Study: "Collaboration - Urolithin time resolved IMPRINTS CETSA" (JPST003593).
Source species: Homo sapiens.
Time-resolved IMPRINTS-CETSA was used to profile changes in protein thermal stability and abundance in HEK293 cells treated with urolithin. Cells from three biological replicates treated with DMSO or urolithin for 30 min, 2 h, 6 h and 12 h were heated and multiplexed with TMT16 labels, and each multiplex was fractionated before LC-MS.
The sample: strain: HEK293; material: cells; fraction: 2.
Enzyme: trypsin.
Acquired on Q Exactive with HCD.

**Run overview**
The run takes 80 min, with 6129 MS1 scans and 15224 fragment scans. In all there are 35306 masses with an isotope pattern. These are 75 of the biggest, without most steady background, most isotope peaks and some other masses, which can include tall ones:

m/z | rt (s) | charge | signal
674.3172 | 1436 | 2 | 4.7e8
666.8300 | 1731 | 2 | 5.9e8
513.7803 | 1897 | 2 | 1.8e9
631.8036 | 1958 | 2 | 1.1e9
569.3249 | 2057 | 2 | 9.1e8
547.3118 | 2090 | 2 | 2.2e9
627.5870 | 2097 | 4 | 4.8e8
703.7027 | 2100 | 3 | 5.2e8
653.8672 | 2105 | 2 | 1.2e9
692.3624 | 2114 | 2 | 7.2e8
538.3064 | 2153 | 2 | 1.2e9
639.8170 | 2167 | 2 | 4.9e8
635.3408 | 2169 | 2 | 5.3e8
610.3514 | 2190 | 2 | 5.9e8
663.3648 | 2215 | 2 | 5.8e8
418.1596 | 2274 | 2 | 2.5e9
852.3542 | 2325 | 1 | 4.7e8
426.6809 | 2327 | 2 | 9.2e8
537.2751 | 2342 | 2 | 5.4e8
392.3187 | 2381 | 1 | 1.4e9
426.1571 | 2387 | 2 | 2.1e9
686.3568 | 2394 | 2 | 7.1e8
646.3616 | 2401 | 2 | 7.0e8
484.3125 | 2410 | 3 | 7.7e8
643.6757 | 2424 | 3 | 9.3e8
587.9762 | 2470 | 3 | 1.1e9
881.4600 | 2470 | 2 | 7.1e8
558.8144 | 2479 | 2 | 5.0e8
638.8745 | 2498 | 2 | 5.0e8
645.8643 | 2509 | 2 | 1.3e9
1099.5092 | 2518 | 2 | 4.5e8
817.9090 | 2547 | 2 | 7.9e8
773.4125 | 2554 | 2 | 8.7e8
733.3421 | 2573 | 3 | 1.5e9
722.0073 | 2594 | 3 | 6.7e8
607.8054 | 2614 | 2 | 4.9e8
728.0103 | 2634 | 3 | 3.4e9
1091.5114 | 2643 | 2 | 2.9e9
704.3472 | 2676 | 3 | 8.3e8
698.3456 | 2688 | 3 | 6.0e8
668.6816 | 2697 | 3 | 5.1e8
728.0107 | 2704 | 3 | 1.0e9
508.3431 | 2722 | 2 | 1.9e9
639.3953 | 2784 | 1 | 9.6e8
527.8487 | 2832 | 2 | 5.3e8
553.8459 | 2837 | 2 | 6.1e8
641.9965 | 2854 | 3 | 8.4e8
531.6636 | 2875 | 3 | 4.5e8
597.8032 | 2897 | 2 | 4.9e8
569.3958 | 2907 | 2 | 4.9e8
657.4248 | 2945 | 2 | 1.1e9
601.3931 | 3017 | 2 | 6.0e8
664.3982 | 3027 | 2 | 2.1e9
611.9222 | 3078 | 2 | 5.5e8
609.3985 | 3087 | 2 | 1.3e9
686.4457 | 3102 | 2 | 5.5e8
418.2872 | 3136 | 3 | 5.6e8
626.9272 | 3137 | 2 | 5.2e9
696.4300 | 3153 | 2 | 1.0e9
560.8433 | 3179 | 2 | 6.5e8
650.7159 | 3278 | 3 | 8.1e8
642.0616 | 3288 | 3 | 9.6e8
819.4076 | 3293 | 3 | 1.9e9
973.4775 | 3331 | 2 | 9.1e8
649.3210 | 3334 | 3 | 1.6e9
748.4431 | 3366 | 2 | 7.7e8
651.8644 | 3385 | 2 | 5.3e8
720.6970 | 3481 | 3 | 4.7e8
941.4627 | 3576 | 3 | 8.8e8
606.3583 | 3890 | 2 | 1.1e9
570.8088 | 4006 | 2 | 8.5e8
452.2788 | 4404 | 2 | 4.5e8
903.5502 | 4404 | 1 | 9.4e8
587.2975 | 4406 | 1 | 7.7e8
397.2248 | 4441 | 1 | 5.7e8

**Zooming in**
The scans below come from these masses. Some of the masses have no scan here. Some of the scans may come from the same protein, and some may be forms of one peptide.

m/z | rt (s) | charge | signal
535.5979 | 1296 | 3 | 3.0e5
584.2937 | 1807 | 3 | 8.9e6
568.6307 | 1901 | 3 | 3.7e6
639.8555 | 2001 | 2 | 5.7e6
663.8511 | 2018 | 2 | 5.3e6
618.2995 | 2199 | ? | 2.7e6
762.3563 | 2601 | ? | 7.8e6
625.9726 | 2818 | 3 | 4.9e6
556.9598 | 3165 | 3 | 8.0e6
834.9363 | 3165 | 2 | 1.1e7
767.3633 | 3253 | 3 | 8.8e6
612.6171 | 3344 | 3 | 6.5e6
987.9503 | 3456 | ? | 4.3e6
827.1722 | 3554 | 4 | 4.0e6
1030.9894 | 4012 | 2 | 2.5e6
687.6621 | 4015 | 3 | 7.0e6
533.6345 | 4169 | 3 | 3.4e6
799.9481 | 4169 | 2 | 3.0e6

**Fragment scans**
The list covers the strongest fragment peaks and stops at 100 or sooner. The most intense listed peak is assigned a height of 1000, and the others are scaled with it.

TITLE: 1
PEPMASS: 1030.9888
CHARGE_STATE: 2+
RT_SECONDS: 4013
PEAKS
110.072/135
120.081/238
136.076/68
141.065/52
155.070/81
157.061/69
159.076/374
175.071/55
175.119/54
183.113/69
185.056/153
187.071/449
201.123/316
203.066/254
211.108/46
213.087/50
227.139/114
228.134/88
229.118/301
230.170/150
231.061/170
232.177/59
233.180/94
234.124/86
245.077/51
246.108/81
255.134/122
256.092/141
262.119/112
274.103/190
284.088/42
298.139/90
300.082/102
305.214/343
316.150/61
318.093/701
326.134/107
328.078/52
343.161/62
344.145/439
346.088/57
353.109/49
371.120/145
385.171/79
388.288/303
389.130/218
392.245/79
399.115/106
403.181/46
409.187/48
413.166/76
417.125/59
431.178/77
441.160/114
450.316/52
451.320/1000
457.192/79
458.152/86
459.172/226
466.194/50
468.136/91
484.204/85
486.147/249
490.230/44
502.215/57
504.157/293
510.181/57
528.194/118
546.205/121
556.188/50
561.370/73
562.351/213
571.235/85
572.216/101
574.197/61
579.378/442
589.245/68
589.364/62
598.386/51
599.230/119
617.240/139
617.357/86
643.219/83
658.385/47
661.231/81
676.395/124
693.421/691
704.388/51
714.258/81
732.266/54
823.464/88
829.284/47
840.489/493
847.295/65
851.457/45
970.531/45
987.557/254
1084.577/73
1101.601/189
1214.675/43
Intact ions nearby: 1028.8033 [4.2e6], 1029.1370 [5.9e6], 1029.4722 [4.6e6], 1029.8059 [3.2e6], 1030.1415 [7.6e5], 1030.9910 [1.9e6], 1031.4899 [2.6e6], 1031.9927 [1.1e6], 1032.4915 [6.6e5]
Interpretation: DASDDLDDLNFFNQK[+304.2071]
Estimated probability: 0.99
Peak annotations: F immonium 120.08, a2 159.08, SD-CO internal 175.07, SD-H2O internal 185.06, b2 187.07, DL-CO internal 201.12, SD internal 203.07, LN internal 228.13, DL internal 229.12, DD internal 231.06, NF-CO internal 234.12, a3 246.11, b3-H2O 256.09, NF internal 262.12, b3 274.10, SDD-H2O internal 300.08, intact tag 305.21, SDD internal 318.09, DLN internal 343.16, DDL internal 344.15, b4-H2O 371.12, b4 389.13, NFF internal 409.19, SDDL internal 431.18, y1 451.32, DDLD internal 459.17, b5-H2O 486.15, DLNF internal 490.23, b5 504.16, y2-H2O 561.37, y2-NH3 562.35, y2 579.38, a6 589.25, b6-H2O 599.23, b6 617.24, y3-NH3 676.40, y3 693.42, b7-H2O 714.26, b7 732.27, y4-NH3 823.46, b8-H2O 829.28, y4 840.49, b8 847.30, y5-NH3 970.53, y5 987.56, y6-NH3 1084.58, y6 1101.60, y7 1214.68

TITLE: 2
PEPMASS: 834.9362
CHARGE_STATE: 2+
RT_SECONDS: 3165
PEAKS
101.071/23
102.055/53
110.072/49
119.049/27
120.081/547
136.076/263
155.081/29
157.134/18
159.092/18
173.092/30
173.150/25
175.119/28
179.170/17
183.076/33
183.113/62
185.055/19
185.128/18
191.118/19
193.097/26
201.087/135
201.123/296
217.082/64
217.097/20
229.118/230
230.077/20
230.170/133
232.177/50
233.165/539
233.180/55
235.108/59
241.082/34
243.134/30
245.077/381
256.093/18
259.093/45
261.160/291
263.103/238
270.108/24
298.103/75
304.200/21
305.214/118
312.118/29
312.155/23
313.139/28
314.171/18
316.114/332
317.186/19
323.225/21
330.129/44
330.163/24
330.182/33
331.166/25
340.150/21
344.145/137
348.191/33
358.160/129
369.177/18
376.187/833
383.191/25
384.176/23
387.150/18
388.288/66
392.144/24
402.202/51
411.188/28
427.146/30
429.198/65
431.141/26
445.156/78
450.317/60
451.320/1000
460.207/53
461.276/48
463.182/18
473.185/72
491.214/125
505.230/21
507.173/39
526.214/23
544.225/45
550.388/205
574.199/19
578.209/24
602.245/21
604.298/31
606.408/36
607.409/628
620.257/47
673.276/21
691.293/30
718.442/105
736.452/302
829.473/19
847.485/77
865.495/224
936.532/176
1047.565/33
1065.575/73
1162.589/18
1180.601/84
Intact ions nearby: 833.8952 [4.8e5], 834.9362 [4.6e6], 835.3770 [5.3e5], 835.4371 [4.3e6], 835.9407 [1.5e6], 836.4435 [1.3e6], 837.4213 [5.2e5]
Interpretation: IFDIDEAEEGVK[+304.2071]
Estimated probability: 0.99
Peak annotations: E immonium 102.06, F immonium 120.08, EA-CO internal 173.09, EA-H2O internal 183.08, EA internal 201.09, DI-CO internal 201.12, DE-CO internal 217.08, DI internal 229.12, a2 233.17, FD-CO internal 235.11, EE-H2O internal 241.08, DE internal 245.08, EE internal 259.09, b2 261.16, FD internal 263.10, DEA-H2O internal 298.10, intact tag 305.21, EAE-H2O internal 312.12, DEA internal 316.11, EAE internal 330.13, IDE-H2O internal 340.15, DID internal 344.15, a3 348.19, IDE internal 358.16, b3 376.19, AEEG internal 387.15, IDEA internal 429.20, DEAE internal 445.16, y1 451.32, DIDE internal 473.19, FDID internal 491.21, y2 550.39, b5 604.30, y3 607.41, y4-H2O 718.44, y4 736.45, y5-H2O 847.49, y5 865.50, y6 936.53, y7-H2O 1047.57, y7 1065.58, y8-H2O 1162.59, y8 1180.60

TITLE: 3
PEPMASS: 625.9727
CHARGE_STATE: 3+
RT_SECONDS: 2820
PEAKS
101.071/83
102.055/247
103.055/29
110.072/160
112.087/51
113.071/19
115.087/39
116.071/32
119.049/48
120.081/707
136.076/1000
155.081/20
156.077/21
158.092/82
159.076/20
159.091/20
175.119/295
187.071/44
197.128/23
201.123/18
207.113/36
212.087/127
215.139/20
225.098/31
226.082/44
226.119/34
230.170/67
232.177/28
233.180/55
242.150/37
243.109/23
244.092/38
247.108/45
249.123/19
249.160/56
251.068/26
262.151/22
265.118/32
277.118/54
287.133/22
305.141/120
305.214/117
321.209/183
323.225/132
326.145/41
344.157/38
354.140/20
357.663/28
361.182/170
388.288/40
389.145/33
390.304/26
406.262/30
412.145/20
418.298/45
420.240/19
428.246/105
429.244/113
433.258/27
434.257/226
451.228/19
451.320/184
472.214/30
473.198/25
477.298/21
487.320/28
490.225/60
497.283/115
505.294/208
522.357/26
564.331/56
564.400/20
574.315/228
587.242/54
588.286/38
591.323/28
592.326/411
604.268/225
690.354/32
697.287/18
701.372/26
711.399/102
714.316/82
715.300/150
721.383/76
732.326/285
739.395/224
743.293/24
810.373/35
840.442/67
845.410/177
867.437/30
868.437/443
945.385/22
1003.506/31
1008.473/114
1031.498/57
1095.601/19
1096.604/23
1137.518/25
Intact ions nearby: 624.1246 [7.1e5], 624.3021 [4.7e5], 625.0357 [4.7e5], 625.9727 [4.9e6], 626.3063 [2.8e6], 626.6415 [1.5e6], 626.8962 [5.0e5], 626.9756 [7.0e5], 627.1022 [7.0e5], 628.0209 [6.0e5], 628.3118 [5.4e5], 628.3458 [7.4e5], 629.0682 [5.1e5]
Interpretation: [+304.2071]-EASFEYLQNEGER
Estimated probability: 0.99
Peak annotations: Q immonium 101.07, E immonium 102.06, R-NH3 immonium 112.09, F immonium 120.08, Y immonium 136.08, y1-NH3 158.09, AS internal 159.08, y1 175.12, EG internal 187.07, NE-H2O internal 226.08, LQ internal 242.15, QN internal 243.11, NE internal 244.09, FE-CO internal 249.12, FE internal 277.12, y2-NH3 287.13, intact tag 305.21, y3-NH3 344.16, y6-H2O++ 357.66, y3 361.18, a1 406.26, b1 434.26, y4-H2O 472.21, y4-NH3 473.20, a2 477.30, y4 490.23, b2 505.29, a3 564.33, b3-H2O 574.32, y5-NH3 587.24, b3 592.33, y5 604.27, a4 711.40, y6-H2O 714.32, y6-NH3 715.30, b4-H2O 721.38, y6 732.33, b4 739.40, a5 840.44, y7 845.41, b5 868.44, a6 1003.51, y8 1008.47, b6 1031.50, y9 1137.52

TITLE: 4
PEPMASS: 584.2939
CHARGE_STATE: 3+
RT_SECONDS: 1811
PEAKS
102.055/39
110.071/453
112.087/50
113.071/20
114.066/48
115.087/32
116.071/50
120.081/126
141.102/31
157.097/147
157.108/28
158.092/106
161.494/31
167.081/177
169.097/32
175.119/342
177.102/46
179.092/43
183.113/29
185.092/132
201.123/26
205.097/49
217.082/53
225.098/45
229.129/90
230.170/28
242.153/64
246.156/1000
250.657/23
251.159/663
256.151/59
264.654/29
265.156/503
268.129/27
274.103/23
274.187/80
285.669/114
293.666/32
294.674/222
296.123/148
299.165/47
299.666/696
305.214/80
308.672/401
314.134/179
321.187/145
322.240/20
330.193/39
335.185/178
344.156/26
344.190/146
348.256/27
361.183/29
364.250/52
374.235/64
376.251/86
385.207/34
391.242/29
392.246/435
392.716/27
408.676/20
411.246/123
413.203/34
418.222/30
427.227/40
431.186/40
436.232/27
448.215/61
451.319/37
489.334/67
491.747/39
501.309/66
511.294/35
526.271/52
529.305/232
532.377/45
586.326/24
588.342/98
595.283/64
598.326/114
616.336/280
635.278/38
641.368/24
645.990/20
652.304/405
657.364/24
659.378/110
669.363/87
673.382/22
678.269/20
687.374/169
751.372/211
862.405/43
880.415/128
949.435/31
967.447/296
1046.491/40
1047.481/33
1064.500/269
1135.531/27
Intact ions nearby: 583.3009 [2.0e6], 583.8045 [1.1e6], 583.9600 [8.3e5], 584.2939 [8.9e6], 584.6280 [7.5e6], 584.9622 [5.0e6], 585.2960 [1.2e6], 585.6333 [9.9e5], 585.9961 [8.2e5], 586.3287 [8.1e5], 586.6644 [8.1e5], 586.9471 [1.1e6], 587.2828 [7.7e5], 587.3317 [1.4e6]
Interpretation: [+304.2071]-SHSAPSEVGFSDAR
Estimated probability: 0.99
Peak annotations: E immonium 102.06, H immonium 110.07, R-NH3 immonium 112.09, F immonium 120.08, AP-CO internal 141.10, VG internal 157.10, y1-H2O 157.11, y1-NH3 158.09, PS-H2O internal 167.08, AP internal 169.10, y1 175.12, GF-CO internal 177.10, PS internal 185.09, GF internal 205.10, SE internal 217.08, HS internal 225.10, y2-NH3 229.13, y2 246.16, b2-H2O++ 256.15, b2++ 265.16, SDA internal 274.10, PSE-H2O internal 296.12, b3-H2O++ 299.67, intact tag 305.21, b3++ 308.67, PSE internal 314.13, b4-H2O++ 335.19, y3-NH3 344.16, b4++ 344.19, y3 361.18, a1 364.25, b1 392.25, b5++ 392.72, PSEV internal 413.20, b6-H2O++ 427.23, y4-NH3 431.19, b6++ 436.23, y4 448.22, b7-H2O++ 491.75, a2 501.31, b2-H2O 511.29, b2 529.31, a3 588.34, y5 595.28, b3-H2O 598.33, b3 616.34, y6-NH3 635.28, y6 652.30, a4 659.38, b4-H2O 669.36, b4 687.37, y7 751.37, y8-H2O 862.41, y8 880.42, y9-H2O 949.44, y9 967.45, y10-H2O 1046.49, y10-NH3 1047.48, y10 1064.50, y11 1135.53

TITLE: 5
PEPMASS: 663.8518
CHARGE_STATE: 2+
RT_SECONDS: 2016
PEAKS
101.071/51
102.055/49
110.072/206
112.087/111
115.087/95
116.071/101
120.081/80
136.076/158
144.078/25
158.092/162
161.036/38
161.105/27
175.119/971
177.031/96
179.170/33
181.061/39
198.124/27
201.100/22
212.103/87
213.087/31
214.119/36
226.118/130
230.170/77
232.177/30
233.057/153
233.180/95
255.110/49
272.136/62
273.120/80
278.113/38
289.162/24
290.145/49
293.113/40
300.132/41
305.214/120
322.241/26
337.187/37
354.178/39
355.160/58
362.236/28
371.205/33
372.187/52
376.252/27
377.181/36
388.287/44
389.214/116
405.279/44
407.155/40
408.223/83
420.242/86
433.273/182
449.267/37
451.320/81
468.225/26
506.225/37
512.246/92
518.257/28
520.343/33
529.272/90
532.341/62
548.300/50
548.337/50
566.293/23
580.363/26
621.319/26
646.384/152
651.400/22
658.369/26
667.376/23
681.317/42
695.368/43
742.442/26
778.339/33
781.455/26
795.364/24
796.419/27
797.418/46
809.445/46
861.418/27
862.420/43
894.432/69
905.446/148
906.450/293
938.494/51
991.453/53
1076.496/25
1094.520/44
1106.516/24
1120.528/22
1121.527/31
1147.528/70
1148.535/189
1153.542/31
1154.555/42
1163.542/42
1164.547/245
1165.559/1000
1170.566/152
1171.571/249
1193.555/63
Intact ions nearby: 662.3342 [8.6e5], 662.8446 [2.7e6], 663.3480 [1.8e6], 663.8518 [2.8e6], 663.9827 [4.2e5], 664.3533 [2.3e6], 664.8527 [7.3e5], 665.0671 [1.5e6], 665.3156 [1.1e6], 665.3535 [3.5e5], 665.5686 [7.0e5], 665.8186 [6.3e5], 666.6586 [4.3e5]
Interpretation: [+304.2071]-QVNYEVDR
Estimated probability: 0.99
Peak annotations: Q immonium 101.07, E immonium 102.06, R-NH3 immonium 112.09, Y immonium 136.08, y1-NH3 158.09, y1 175.12, y2-H2O 272.14, y2-NH3 273.12, y2 290.15, intact tag 305.21, y3-H2O 371.21, y3-NH3 372.19, VNY internal 377.18, y3 389.21, a1 405.28, NYE internal 407.16, b1 433.27, VNYE internal 506.23, y4 518.26, b2 532.34, b3 646.38, y5 681.32, y6-NH3 778.34, a4 781.46, y6 795.36, b4 809.45, y7 894.43, b5 938.49

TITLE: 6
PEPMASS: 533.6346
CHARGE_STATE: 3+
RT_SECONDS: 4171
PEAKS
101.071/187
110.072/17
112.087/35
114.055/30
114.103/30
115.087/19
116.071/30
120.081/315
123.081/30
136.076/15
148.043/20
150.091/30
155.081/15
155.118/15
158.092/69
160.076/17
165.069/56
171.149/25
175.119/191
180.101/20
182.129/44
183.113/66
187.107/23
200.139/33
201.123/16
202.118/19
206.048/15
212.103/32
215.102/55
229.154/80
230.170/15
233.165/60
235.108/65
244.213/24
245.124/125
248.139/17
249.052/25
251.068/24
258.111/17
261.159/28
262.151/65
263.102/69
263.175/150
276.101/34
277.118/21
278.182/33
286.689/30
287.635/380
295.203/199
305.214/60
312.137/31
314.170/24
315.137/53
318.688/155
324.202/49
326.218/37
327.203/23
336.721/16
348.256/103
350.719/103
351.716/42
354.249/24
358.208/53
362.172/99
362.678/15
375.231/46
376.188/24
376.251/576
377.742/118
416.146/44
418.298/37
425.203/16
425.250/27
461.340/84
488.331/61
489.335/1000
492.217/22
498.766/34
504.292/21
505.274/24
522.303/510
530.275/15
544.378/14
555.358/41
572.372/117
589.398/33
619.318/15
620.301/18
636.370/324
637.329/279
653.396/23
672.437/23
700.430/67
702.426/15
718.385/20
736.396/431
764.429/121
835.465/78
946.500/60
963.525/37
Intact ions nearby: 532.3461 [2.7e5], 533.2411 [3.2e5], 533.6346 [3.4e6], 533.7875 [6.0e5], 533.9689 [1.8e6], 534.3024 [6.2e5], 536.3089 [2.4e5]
Interpretation: [+304.2071]-ALM[+15.9949]QVVDFLSR
Estimated probability: 0.99
Peak annotations: Q immonium 101.07, R-NH3 immonium 112.09, F immonium 120.08, y1-NH3 158.09, y1 175.12, LS-H2O internal 183.11, VD-CO internal 187.11, LS internal 201.12, VD internal 215.10, FL-CO internal 233.17, DF-CO internal 235.11, y2-NH3 245.12, FL internal 261.16, y2 262.15, DF internal 263.10, M[+15.9949]Q internal 276.10, intact tag 305.21, VVD internal 314.17, QVV internal 327.20, a1 348.26, y3-NH3 358.21, VDF internal 362.17, y3 375.23, DFL internal 376.19, b1 376.25, a2 461.34, b2 489.34, y4-H2O 504.29, y4-NH3 505.27, y4 522.30, b3-CH4SO 572.37, y5-H2O 619.32, y5-NH3 620.30, b3 636.37, y5 637.33, b4-CH4SO 700.43, y6-H2O 718.39, y6 736.40, b4 764.43, y7 835.47, y8-NH3 946.50, y8 963.53

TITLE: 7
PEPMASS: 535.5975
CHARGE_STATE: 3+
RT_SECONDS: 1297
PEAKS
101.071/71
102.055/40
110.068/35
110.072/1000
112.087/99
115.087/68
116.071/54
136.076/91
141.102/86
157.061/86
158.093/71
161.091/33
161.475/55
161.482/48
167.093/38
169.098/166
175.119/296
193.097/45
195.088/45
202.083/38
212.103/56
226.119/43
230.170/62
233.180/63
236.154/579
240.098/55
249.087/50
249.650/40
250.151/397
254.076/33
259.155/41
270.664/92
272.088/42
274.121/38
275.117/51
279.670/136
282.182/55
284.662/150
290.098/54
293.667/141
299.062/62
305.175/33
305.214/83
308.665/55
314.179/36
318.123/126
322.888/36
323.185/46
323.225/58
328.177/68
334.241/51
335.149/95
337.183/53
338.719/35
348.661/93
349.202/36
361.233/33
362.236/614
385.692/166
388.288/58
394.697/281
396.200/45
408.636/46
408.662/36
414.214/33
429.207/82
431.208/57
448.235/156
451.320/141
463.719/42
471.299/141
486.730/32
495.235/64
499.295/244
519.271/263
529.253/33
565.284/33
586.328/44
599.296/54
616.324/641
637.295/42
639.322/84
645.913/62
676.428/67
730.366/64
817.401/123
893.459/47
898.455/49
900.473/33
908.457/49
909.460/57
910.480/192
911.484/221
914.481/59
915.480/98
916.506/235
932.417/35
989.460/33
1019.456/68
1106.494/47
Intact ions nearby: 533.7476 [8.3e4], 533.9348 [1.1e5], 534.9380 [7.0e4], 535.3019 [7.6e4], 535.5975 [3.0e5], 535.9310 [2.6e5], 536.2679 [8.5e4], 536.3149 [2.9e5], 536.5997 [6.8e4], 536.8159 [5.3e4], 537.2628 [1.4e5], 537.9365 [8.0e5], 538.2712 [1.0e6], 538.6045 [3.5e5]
Interpretation: [+304.2071]-GHSSDSNPAIC[+57.0215]R
Estimated probability: 0.99
Peak annotations: H immonium 110.07, R-NH3 immonium 112.09, PA-CO internal 141.10, y1-NH3 158.09, PA internal 169.10, y1 175.12, SN internal 202.08, NP internal 212.10, b2++ 250.15, SSD-H2O internal 272.09, IC[+57.0215] internal 274.12, PAI internal 282.18, b3-H2O++ 284.66, SSD internal 290.10, b3++ 293.67, intact tag 305.21, y5++ 308.67, y2-NH3 318.12, b4-H2O++ 328.18, a1 334.24, y2 335.15, b4++ 337.18, b1 362.24, b5-H2O++ 385.69, b5++ 394.70, b6-H2O++ 429.21, y3-NH3 431.21, y3 448.24, a2 471.30, b7++ 495.24, b2 499.30, y4 519.27, b3 586.33, y5-NH3 599.30, y5 616.32, y6 730.37, y7 817.40, y8 932.42, b7 989.46, y9 1019.46, y10 1106.49

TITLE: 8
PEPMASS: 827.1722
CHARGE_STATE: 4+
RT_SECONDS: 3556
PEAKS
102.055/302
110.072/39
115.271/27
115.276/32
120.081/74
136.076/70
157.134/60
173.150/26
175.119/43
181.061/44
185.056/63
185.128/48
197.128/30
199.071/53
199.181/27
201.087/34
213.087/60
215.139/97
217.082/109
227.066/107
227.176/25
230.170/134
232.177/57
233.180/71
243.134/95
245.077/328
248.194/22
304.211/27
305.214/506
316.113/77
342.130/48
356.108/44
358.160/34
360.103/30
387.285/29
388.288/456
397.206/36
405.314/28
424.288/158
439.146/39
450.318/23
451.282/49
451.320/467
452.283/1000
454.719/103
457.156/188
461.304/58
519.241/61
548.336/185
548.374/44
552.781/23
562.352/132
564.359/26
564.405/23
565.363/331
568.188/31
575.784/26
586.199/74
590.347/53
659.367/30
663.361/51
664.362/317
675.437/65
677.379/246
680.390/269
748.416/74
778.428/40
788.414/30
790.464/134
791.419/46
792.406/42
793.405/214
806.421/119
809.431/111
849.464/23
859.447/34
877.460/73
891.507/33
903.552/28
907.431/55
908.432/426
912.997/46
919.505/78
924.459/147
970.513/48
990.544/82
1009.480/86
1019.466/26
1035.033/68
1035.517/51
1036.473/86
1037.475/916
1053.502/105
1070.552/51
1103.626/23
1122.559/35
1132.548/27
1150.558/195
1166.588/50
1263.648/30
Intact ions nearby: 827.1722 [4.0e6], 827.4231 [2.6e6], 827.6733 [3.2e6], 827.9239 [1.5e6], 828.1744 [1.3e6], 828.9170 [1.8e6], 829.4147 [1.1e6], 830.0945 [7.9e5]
Interpretation: [+304.2071]-FPDEDEILEK[+304.2071]DEALEDEDNK[+304.2071]
Estimated probability: 0.99
Peak annotations: E immonium 102.06, F immonium 120.08, AL-CO internal 157.13, AL internal 185.13, IL-CO internal 199.18, EA internal 201.09, PD internal 213.09, EI-CO internal 215.14, DE-CO internal 217.08, DE-H2O internal 227.07, IL internal 227.18, EI internal 243.13, DE internal 245.08, intact tag 305.21, DEA internal 316.11, PDE internal 342.13, DEI internal 358.16, DED internal 360.10, a1 424.29, y1 451.32, b1 452.28, PDED internal 457.16, y2-NH3 548.34, EK[+304.2071] internal 562.35, y2 565.36, PDEDE internal 586.20, EK[+304.2071]D-H2O internal 659.37, y3-NH3 663.36, b3 664.36, LEK[+304.2071] internal 675.44, EK[+304.2071]D internal 677.38, y3 680.39, K[+304.2071]DEA internal 748.42, LEK[+304.2071]D internal 790.46, y4-H2O 791.42, y4-NH3 792.41, b4 793.41, EK[+304.2071]DE internal 806.42, y4 809.43, y5-NH3 907.43, b5 908.43, b10++ 913.00, y5 924.46, b11++ 970.51, a6 1009.48, b6-H2O 1019.47, b12++ 1035.03, y6-NH3 1036.47, b6 1037.48, y6 1053.50, b13++ 1070.55, a7 1122.56, b7-H2O 1132.55, b7 1150.56, y7 1166.59, b8 1263.65

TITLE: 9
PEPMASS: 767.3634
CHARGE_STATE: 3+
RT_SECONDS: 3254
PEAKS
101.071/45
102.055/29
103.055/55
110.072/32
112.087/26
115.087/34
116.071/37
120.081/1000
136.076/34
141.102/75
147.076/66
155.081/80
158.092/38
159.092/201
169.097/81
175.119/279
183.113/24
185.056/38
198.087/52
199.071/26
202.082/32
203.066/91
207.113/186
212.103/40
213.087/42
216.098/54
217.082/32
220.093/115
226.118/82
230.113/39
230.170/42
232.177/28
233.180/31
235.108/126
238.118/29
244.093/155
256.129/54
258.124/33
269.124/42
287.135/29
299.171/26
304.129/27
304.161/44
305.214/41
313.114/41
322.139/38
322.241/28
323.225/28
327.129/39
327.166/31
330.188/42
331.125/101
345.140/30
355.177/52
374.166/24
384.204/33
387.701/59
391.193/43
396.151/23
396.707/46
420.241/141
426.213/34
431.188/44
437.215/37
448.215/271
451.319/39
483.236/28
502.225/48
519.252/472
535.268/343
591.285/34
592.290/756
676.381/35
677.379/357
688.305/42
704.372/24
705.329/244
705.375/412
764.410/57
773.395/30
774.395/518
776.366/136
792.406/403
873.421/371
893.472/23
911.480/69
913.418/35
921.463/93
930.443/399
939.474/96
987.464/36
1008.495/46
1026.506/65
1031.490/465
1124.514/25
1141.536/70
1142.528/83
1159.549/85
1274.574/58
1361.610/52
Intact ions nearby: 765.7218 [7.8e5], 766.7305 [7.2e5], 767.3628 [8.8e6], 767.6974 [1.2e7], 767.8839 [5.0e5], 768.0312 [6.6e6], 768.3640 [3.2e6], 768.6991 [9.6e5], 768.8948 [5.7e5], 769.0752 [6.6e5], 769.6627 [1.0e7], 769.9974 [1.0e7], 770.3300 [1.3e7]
Interpretation: [+304.2071]-DDGISFSN[+0.9840]QTGPAWAGSER
Estimated probability: 0.99
Peak annotations: Q immonium 101.07, E immonium 102.06, R-NH3 immonium 112.09, F immonium 120.08, PA-CO internal 141.10, GP internal 155.08, y1-NH3 158.09, W immonium 159.09, PA internal 169.10, y1 175.12, SN[+0.9840]-H2O internal 185.06, SE-H2O internal 199.07, SN[+0.9840] internal 203.07, SF-CO internal 207.11, QT-H2O internal 212.10, y4-NH3++ 216.10, SE internal 217.08, GPA internal 226.12, QT internal 230.11, SF internal 235.11, TGP-H2O internal 238.12, N[+0.9840]Q internal 244.09, TGP internal 256.13, AW internal 258.12, y2-NH3 287.14, SFS-H2O internal 304.13, y2 304.16, intact tag 305.21, SN[+0.9840]Q-H2O internal 313.11, SFS internal 322.14, N[+0.9840]QT-H2O internal 327.13, TGPA internal 327.17, SN[+0.9840]Q internal 331.13, N[+0.9840]QT internal 345.14, PAW internal 355.18, y3-NH3 374.17, y3 391.19, b1 420.24, PAWA internal 426.21, y4-NH3 431.19, y8++ 437.22, y4 448.22, PAWAG internal 483.24, y5-NH3 502.23, y5 519.25, b2 535.27, b3 592.29, a4 677.38, y6-NH3 688.31, y6 705.33, b4 705.38, a5 764.41, b5-H2O 774.40, y7 776.37, b5 792.41, y8 873.42, a6 911.48, y9-NH3 913.42, b6-H2O 921.46, y9 930.44, b6 939.47, b7-H2O 1008.50, b7 1026.51, y10 1031.49, b8-NH3 1124.51, b8 1141.54, y11-NH3 1142.53, y11 1159.55, y12 1274.57, y13 1361.61

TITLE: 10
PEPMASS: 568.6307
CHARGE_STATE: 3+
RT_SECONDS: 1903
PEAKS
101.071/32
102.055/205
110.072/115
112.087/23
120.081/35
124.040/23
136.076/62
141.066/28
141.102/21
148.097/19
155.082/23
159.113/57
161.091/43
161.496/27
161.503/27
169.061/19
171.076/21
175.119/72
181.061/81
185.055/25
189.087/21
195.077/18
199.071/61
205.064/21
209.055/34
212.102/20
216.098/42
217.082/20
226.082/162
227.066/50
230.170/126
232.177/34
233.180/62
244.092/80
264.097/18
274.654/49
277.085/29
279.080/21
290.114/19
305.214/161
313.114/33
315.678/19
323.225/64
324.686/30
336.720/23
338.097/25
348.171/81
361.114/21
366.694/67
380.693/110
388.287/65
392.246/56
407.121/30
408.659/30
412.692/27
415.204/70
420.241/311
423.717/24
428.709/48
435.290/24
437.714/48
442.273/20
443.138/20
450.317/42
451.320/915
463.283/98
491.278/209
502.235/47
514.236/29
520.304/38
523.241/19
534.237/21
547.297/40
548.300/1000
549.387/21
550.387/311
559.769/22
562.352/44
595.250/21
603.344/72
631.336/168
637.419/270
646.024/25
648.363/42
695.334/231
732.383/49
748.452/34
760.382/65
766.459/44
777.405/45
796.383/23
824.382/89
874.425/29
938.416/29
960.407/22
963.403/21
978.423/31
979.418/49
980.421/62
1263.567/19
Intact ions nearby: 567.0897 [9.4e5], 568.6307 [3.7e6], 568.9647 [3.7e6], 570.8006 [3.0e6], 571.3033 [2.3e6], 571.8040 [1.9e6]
Interpretation: [+304.2071]-DAGM[+15.9949]ENESVK[+304.2071]
Estimated probability: 0.99
Peak annotations: E immonium 102.06, ES-CO internal 189.09, ES-H2O internal 199.07, GM[+15.9949] internal 205.06, EN-CO internal 216.10, ES internal 217.08, EN-H2O internal 226.08, EN internal 244.09, M[+15.9949]E internal 277.09, intact tag 305.21, a1 392.25, b1 420.24, y1 451.32, a2 463.28, b2 491.28, a3 520.30, p-CH4SO+++ 547.30, b3 548.30, y2 550.39, b4-CH4SO 631.34, y3 637.42, b4 695.33, y4-H2O 748.45, b5-CH4SO 760.38, y4 766.46, a5 796.38, b5 824.38, b6-CH4SO 874.43, b6 938.42

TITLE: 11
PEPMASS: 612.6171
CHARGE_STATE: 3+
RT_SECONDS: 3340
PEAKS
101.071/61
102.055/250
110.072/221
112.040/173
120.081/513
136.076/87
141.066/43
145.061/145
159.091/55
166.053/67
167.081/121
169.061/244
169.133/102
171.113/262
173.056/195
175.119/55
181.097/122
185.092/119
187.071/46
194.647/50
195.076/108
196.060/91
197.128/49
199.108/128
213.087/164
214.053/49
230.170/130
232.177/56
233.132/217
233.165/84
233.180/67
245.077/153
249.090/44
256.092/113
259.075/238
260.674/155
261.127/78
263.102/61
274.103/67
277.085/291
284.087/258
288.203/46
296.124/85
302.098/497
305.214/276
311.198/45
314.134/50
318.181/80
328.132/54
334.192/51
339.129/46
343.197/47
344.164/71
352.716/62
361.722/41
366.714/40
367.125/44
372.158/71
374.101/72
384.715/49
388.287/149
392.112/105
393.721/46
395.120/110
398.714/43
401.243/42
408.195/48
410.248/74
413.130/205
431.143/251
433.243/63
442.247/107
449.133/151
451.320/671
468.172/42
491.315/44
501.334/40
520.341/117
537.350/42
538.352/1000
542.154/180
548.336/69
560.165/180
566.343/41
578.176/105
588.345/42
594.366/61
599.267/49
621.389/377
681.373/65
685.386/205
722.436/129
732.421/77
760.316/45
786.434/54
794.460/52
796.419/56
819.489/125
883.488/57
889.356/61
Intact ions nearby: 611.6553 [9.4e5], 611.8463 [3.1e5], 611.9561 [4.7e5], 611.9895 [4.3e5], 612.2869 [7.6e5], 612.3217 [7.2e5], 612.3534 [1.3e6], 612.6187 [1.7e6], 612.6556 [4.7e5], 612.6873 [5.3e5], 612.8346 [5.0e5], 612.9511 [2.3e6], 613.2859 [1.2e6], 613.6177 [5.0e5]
Interpretation: [+42.0106]-SGDEM[+15.9949]IFDPTM[+15.9949]SK[+304.2071]
Estimated probability: 0.99
Peak annotations: a1 102.06, F immonium 120.08, GD-CO internal 145.06, b2-H2O 169.06, PT-CO internal 171.11, GD internal 173.06, PT-H2O internal 181.10, DP-CO internal 185.09, b2 187.07, PT internal 199.11, DP internal 213.09, M[+15.9949]I-CO internal 233.13, DE internal 245.08, TM[+15.9949] internal 249.09, EM[+15.9949]-H2O internal 259.08, y2-H2O++ 260.67, M[+15.9949]I internal 261.13, FD internal 263.10, a3 274.10, EM[+15.9949] internal 277.09, b3-H2O 284.09, DPT-H2O internal 296.12, b3 302.10, intact tag 305.21, y3-CH4SO++ 311.20, DPT internal 314.13, y3-H2O++ 334.19, y3++ 343.20, y4-CH4SO++ 361.72, DEM[+15.9949]-H2O internal 374.10, y4-H2O++ 384.72, DEM[+15.9949] internal 392.11, y4++ 393.72, M[+15.9949]IF internal 408.20, y5-CH4SO++ 410.25, b4-H2O 413.13, b4 431.14, y5-H2O++ 433.24, y5++ 442.25, GDEM[+15.9949] internal 449.13, y1 451.32, y2-H2O 520.34, y2 538.35, b5-H2O 560.17, b5 578.18, y3-CH4SO 621.39, y3 685.39, y4-CH4SO 722.44, y4 786.43, y5-CH4SO 819.49, y5 883.49, b8-CH4SO 889.36

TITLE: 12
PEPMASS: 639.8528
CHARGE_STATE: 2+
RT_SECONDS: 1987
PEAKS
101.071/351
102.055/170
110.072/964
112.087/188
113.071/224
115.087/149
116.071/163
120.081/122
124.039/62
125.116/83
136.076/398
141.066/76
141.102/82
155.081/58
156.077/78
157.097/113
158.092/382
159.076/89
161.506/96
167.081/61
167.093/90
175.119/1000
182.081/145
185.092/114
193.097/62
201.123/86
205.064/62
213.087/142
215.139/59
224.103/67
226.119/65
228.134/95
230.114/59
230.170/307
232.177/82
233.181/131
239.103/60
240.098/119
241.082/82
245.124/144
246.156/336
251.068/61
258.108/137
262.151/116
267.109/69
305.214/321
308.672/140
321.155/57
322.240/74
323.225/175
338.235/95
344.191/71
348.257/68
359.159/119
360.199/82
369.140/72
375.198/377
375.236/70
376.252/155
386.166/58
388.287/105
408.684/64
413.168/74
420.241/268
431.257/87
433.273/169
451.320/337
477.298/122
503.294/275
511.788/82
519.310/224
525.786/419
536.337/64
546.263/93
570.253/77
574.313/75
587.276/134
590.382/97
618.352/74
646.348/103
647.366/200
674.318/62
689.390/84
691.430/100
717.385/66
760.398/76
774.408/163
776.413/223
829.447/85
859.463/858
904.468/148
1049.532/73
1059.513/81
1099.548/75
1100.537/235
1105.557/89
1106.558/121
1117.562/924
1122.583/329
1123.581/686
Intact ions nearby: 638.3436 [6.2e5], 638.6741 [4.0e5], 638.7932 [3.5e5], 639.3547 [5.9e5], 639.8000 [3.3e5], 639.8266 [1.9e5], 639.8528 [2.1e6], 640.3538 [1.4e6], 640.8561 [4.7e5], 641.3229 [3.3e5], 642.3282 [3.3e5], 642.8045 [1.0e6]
Interpretation: [+304.2071]-DVQEQLSR
Estimated probability: 0.99
Peak annotations: Q immonium 101.07, E immonium 102.06, R-NH3 immonium 112.09, y1-NH3 158.09, y1 175.12, y2-NH3 245.12, y2 262.15, intact tag 305.21, y3 375.24, QEQ internal 386.17, b1 420.24, y4 503.29, b2 519.31, b3 647.37, y6 760.40, b4 776.41, y7 859.46, b5 904.47

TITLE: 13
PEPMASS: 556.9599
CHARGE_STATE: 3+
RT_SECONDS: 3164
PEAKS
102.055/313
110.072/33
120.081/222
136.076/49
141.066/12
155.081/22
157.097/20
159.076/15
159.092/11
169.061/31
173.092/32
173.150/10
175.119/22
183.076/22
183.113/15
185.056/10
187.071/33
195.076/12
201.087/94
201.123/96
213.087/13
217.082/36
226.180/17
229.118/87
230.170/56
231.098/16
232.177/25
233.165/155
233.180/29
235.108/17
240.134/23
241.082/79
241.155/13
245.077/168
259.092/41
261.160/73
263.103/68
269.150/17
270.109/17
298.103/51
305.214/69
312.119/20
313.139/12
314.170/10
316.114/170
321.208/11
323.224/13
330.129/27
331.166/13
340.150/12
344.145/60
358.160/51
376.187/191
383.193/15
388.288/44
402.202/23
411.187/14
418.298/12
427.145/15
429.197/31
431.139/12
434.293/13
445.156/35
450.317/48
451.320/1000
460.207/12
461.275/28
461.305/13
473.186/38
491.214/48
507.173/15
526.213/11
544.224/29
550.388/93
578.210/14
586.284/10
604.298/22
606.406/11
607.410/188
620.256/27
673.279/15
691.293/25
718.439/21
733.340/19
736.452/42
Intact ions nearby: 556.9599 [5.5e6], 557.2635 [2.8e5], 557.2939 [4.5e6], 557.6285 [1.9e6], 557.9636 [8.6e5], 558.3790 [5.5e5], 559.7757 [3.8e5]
Same neutral mass as scan 2, in a different charge state and at about the same time. The peaks in common include that scan's b2, b3, b5, y1, y2, y3 and y4.
Interpretation: IFDIDEAEEGVK[+304.2071]
Estimated probability: 0.99
Peak annotations: E immonium 102.06, F immonium 120.08, GV internal 157.10, EG-CO internal 159.08, EG-H2O internal 169.06, EA-CO internal 173.09, EA-H2O internal 183.08, EG internal 187.07, EA internal 201.09, DI-CO internal 201.12, DE-CO internal 217.08, DI internal 229.12, EE-CO internal 231.10, a2 233.17, FD-CO internal 235.11, EE-H2O internal 241.08, DE internal 245.08, EE internal 259.09, b2 261.16, FD internal 263.10, DEA-H2O internal 298.10, intact tag 305.21, EAE-H2O internal 312.12, DEA internal 316.11, EAE internal 330.13, IDE-H2O internal 340.15, DID internal 344.15, IDE internal 358.16, b3 376.19, IDEA internal 429.20, y1-NH3 434.29, DEAE internal 445.16, y1 451.32, DIDE internal 473.19, FDID internal 491.21, y2 550.39, b5-H2O 586.28, b5 604.30, y3 607.41, y4-H2O 718.44, b6 733.34, y4 736.45

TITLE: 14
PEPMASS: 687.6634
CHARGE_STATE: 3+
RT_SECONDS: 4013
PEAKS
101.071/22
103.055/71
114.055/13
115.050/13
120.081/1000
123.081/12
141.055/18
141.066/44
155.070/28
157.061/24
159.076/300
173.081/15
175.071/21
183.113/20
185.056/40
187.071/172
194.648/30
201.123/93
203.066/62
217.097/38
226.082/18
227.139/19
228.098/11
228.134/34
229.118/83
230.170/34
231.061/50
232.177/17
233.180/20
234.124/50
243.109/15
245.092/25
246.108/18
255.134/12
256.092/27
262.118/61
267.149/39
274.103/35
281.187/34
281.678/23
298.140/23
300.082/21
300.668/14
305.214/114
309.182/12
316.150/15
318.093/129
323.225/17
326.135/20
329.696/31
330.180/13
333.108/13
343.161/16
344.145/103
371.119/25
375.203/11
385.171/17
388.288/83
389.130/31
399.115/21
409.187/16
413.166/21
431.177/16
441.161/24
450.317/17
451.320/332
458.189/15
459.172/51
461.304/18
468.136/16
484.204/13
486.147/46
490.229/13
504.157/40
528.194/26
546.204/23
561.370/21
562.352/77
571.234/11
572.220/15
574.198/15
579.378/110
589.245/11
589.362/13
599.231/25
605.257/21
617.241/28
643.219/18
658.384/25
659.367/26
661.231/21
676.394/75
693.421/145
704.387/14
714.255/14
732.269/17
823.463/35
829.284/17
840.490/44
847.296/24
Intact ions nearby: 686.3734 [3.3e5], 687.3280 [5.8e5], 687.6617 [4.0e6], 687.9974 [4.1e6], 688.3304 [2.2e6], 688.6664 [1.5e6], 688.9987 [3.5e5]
Same neutral mass as scan 1, in a different charge state and at about the same time. The peaks in common include that scan's b5, b6, b7, b8, y1, y2, y3 and y4.
Interpretation: DASDDLDDLNFFNQK[+304.2071]
Estimated probability: 0.99
Peak annotations: Q immonium 101.07, F immonium 120.08, a2 159.08, SD-CO internal 175.07, SD-H2O internal 185.06, b2 187.07, DL-CO internal 201.12, SD internal 203.07, LN internal 228.13, DL internal 229.12, DD internal 231.06, NF-CO internal 234.12, NQ internal 243.11, a3 246.11, b3-H2O 256.09, NF internal 262.12, b3 274.10, y2-NH3++ 281.68, SDD-H2O internal 300.08, intact tag 305.21, SDD internal 318.09, DLN internal 343.16, DDL internal 344.15, b4-H2O 371.12, LNF internal 375.20, b4 389.13, NFF internal 409.19, SDDL internal 431.18, y1 451.32, DDLN internal 458.19, DDLD internal 459.17, b5-H2O 486.15, DLNF internal 490.23, b5 504.16, y2-H2O 561.37, y2-NH3 562.35, y2 579.38, a6 589.25, b6-H2O 599.23, b6 617.24, y3-NH3 676.39, y3 693.42, b7-H2O 714.26, b7 732.27, y4-NH3 823.46, b8-H2O 829.28, y4 840.49, b8 847.30

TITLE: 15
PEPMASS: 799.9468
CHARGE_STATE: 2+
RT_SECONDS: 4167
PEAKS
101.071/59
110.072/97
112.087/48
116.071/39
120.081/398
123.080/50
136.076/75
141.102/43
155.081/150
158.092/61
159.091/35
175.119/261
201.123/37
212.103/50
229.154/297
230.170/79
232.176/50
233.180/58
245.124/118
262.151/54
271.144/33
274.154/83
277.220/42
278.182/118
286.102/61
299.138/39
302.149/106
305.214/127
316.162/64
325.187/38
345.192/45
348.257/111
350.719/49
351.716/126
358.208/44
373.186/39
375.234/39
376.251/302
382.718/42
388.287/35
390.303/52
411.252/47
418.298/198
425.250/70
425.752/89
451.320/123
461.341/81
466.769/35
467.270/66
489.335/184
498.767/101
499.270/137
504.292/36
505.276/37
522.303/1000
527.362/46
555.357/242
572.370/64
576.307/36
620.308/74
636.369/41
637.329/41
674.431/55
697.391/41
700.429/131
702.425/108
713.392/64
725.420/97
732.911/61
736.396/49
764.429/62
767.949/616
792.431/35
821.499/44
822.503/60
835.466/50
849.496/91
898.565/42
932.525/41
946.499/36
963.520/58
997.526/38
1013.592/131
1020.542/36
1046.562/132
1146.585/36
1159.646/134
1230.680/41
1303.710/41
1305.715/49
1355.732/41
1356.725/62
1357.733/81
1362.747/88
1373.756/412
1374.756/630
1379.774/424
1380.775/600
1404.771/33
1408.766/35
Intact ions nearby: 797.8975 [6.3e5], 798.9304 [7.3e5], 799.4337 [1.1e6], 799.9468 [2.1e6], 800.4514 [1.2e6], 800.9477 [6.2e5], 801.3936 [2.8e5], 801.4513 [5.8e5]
Same neutral mass as scan 6, in a different charge state and at about the same time. Recurring here: that scan's y1, y2, y3, y4, y5, y6, y7 and y8.
Interpretation: [+304.2071]-ALM[+15.9949]QVVDFLSR
Estimated probability: 0.99
Peak annotations: Q immonium 101.07, R-NH3 immonium 112.09, F immonium 120.08, y1-NH3 158.09, y1 175.12, y2-NH3 245.12, y2 262.15, intact tag 305.21, a1 348.26, y3-NH3 358.21, y3 375.23, b1 376.25, a2 461.34, b2 489.34, y4-H2O 504.29, y4-NH3 505.28, y4 522.30, b3-CH4SO 572.37, y5-NH3 620.31, b3 636.37, y5 637.33, b4-CH4SO 700.43, y6 736.40, b4 764.43, p-CH4SO++ 767.95, y7 835.47, b6-CH4SO 898.57, y8-NH3 946.50, y8 963.52, b7-CH4SO 1013.59, y9-CH4SO 1046.56, y10-CH4SO 1159.65

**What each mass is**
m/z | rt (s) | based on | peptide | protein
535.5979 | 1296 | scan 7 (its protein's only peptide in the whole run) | [+304.2071]-GHSSDSNPAIC[+57.0215]R | RRP12 (rests on one peptide)
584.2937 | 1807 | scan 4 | [+304.2071]-SHSAPSEVGFSDAR | LUZP1
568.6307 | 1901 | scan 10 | [+304.2071]-DAGM[+15.9949]ENESVK[+304.2071] | LUZP1
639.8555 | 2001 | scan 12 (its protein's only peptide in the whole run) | [+304.2071]-DVQEQLSR | ROCK2 (rests on one peptide)
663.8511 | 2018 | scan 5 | [+304.2071]-QVNYEVDR | ACACA
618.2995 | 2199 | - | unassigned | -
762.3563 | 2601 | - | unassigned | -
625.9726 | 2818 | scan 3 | [+304.2071]-EASFEYLQNEGER | ACACA (or a close relative)
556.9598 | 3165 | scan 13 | IFDIDEAEEGVK[+304.2071] | EIF2S2
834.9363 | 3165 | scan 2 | IFDIDEAEEGVK[+304.2071] | EIF2S2
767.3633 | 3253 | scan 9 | [+304.2071]-DDGISFSN[+0.9840]QTGPAWAGSER | EIF2S2
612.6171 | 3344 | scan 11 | [+42.0106]-SGDEM[+15.9949]IFDPTM[+15.9949]SK[+304.2071] | EIF2S2
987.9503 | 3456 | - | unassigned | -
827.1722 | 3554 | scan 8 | [+304.2071]-FPDEDEILEK[+304.2071]DEALEDEDNK[+304.2071] | EIF2S2
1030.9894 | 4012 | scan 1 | DASDDLDDLNFFNQK[+304.2071] | EIF2S2
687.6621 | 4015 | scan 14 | DASDDLDDLNFFNQK[+304.2071] | EIF2S2
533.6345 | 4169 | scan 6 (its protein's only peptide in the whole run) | [+304.2071]-ALM[+15.9949]QVVDFLSR | NIF3L1 (rests on one peptide)
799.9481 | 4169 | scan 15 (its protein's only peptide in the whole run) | [+304.2071]-ALM[+15.9949]QVVDFLSR | NIF3L1 (rests on one peptide)

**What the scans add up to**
- Scans 1, 2, 8, 9, 11, 13 and 14: 5 peptides of Eukaryotic translation initiation factor 2 subunit 2 (EIF2S2, P20042). These scans cover residues 2-14, 65-79, 88-99, 133-152 and 154-172 of its 333 residues.
- Scans 3 and 5: 2 peptides of Acetyl-CoA carboxylase 1 (ACACA, Q13085). These scans cover residues 1339-1346 and 1436-1448 of its 2346 residues. 1 of the peptides could also come from a close relative.
- Scans 4 and 10: 2 peptides of Leucine zipper protein 1 (LUZP1, Q86V48). These scans cover residues 710-719 and 903-916 of its 1076 residues.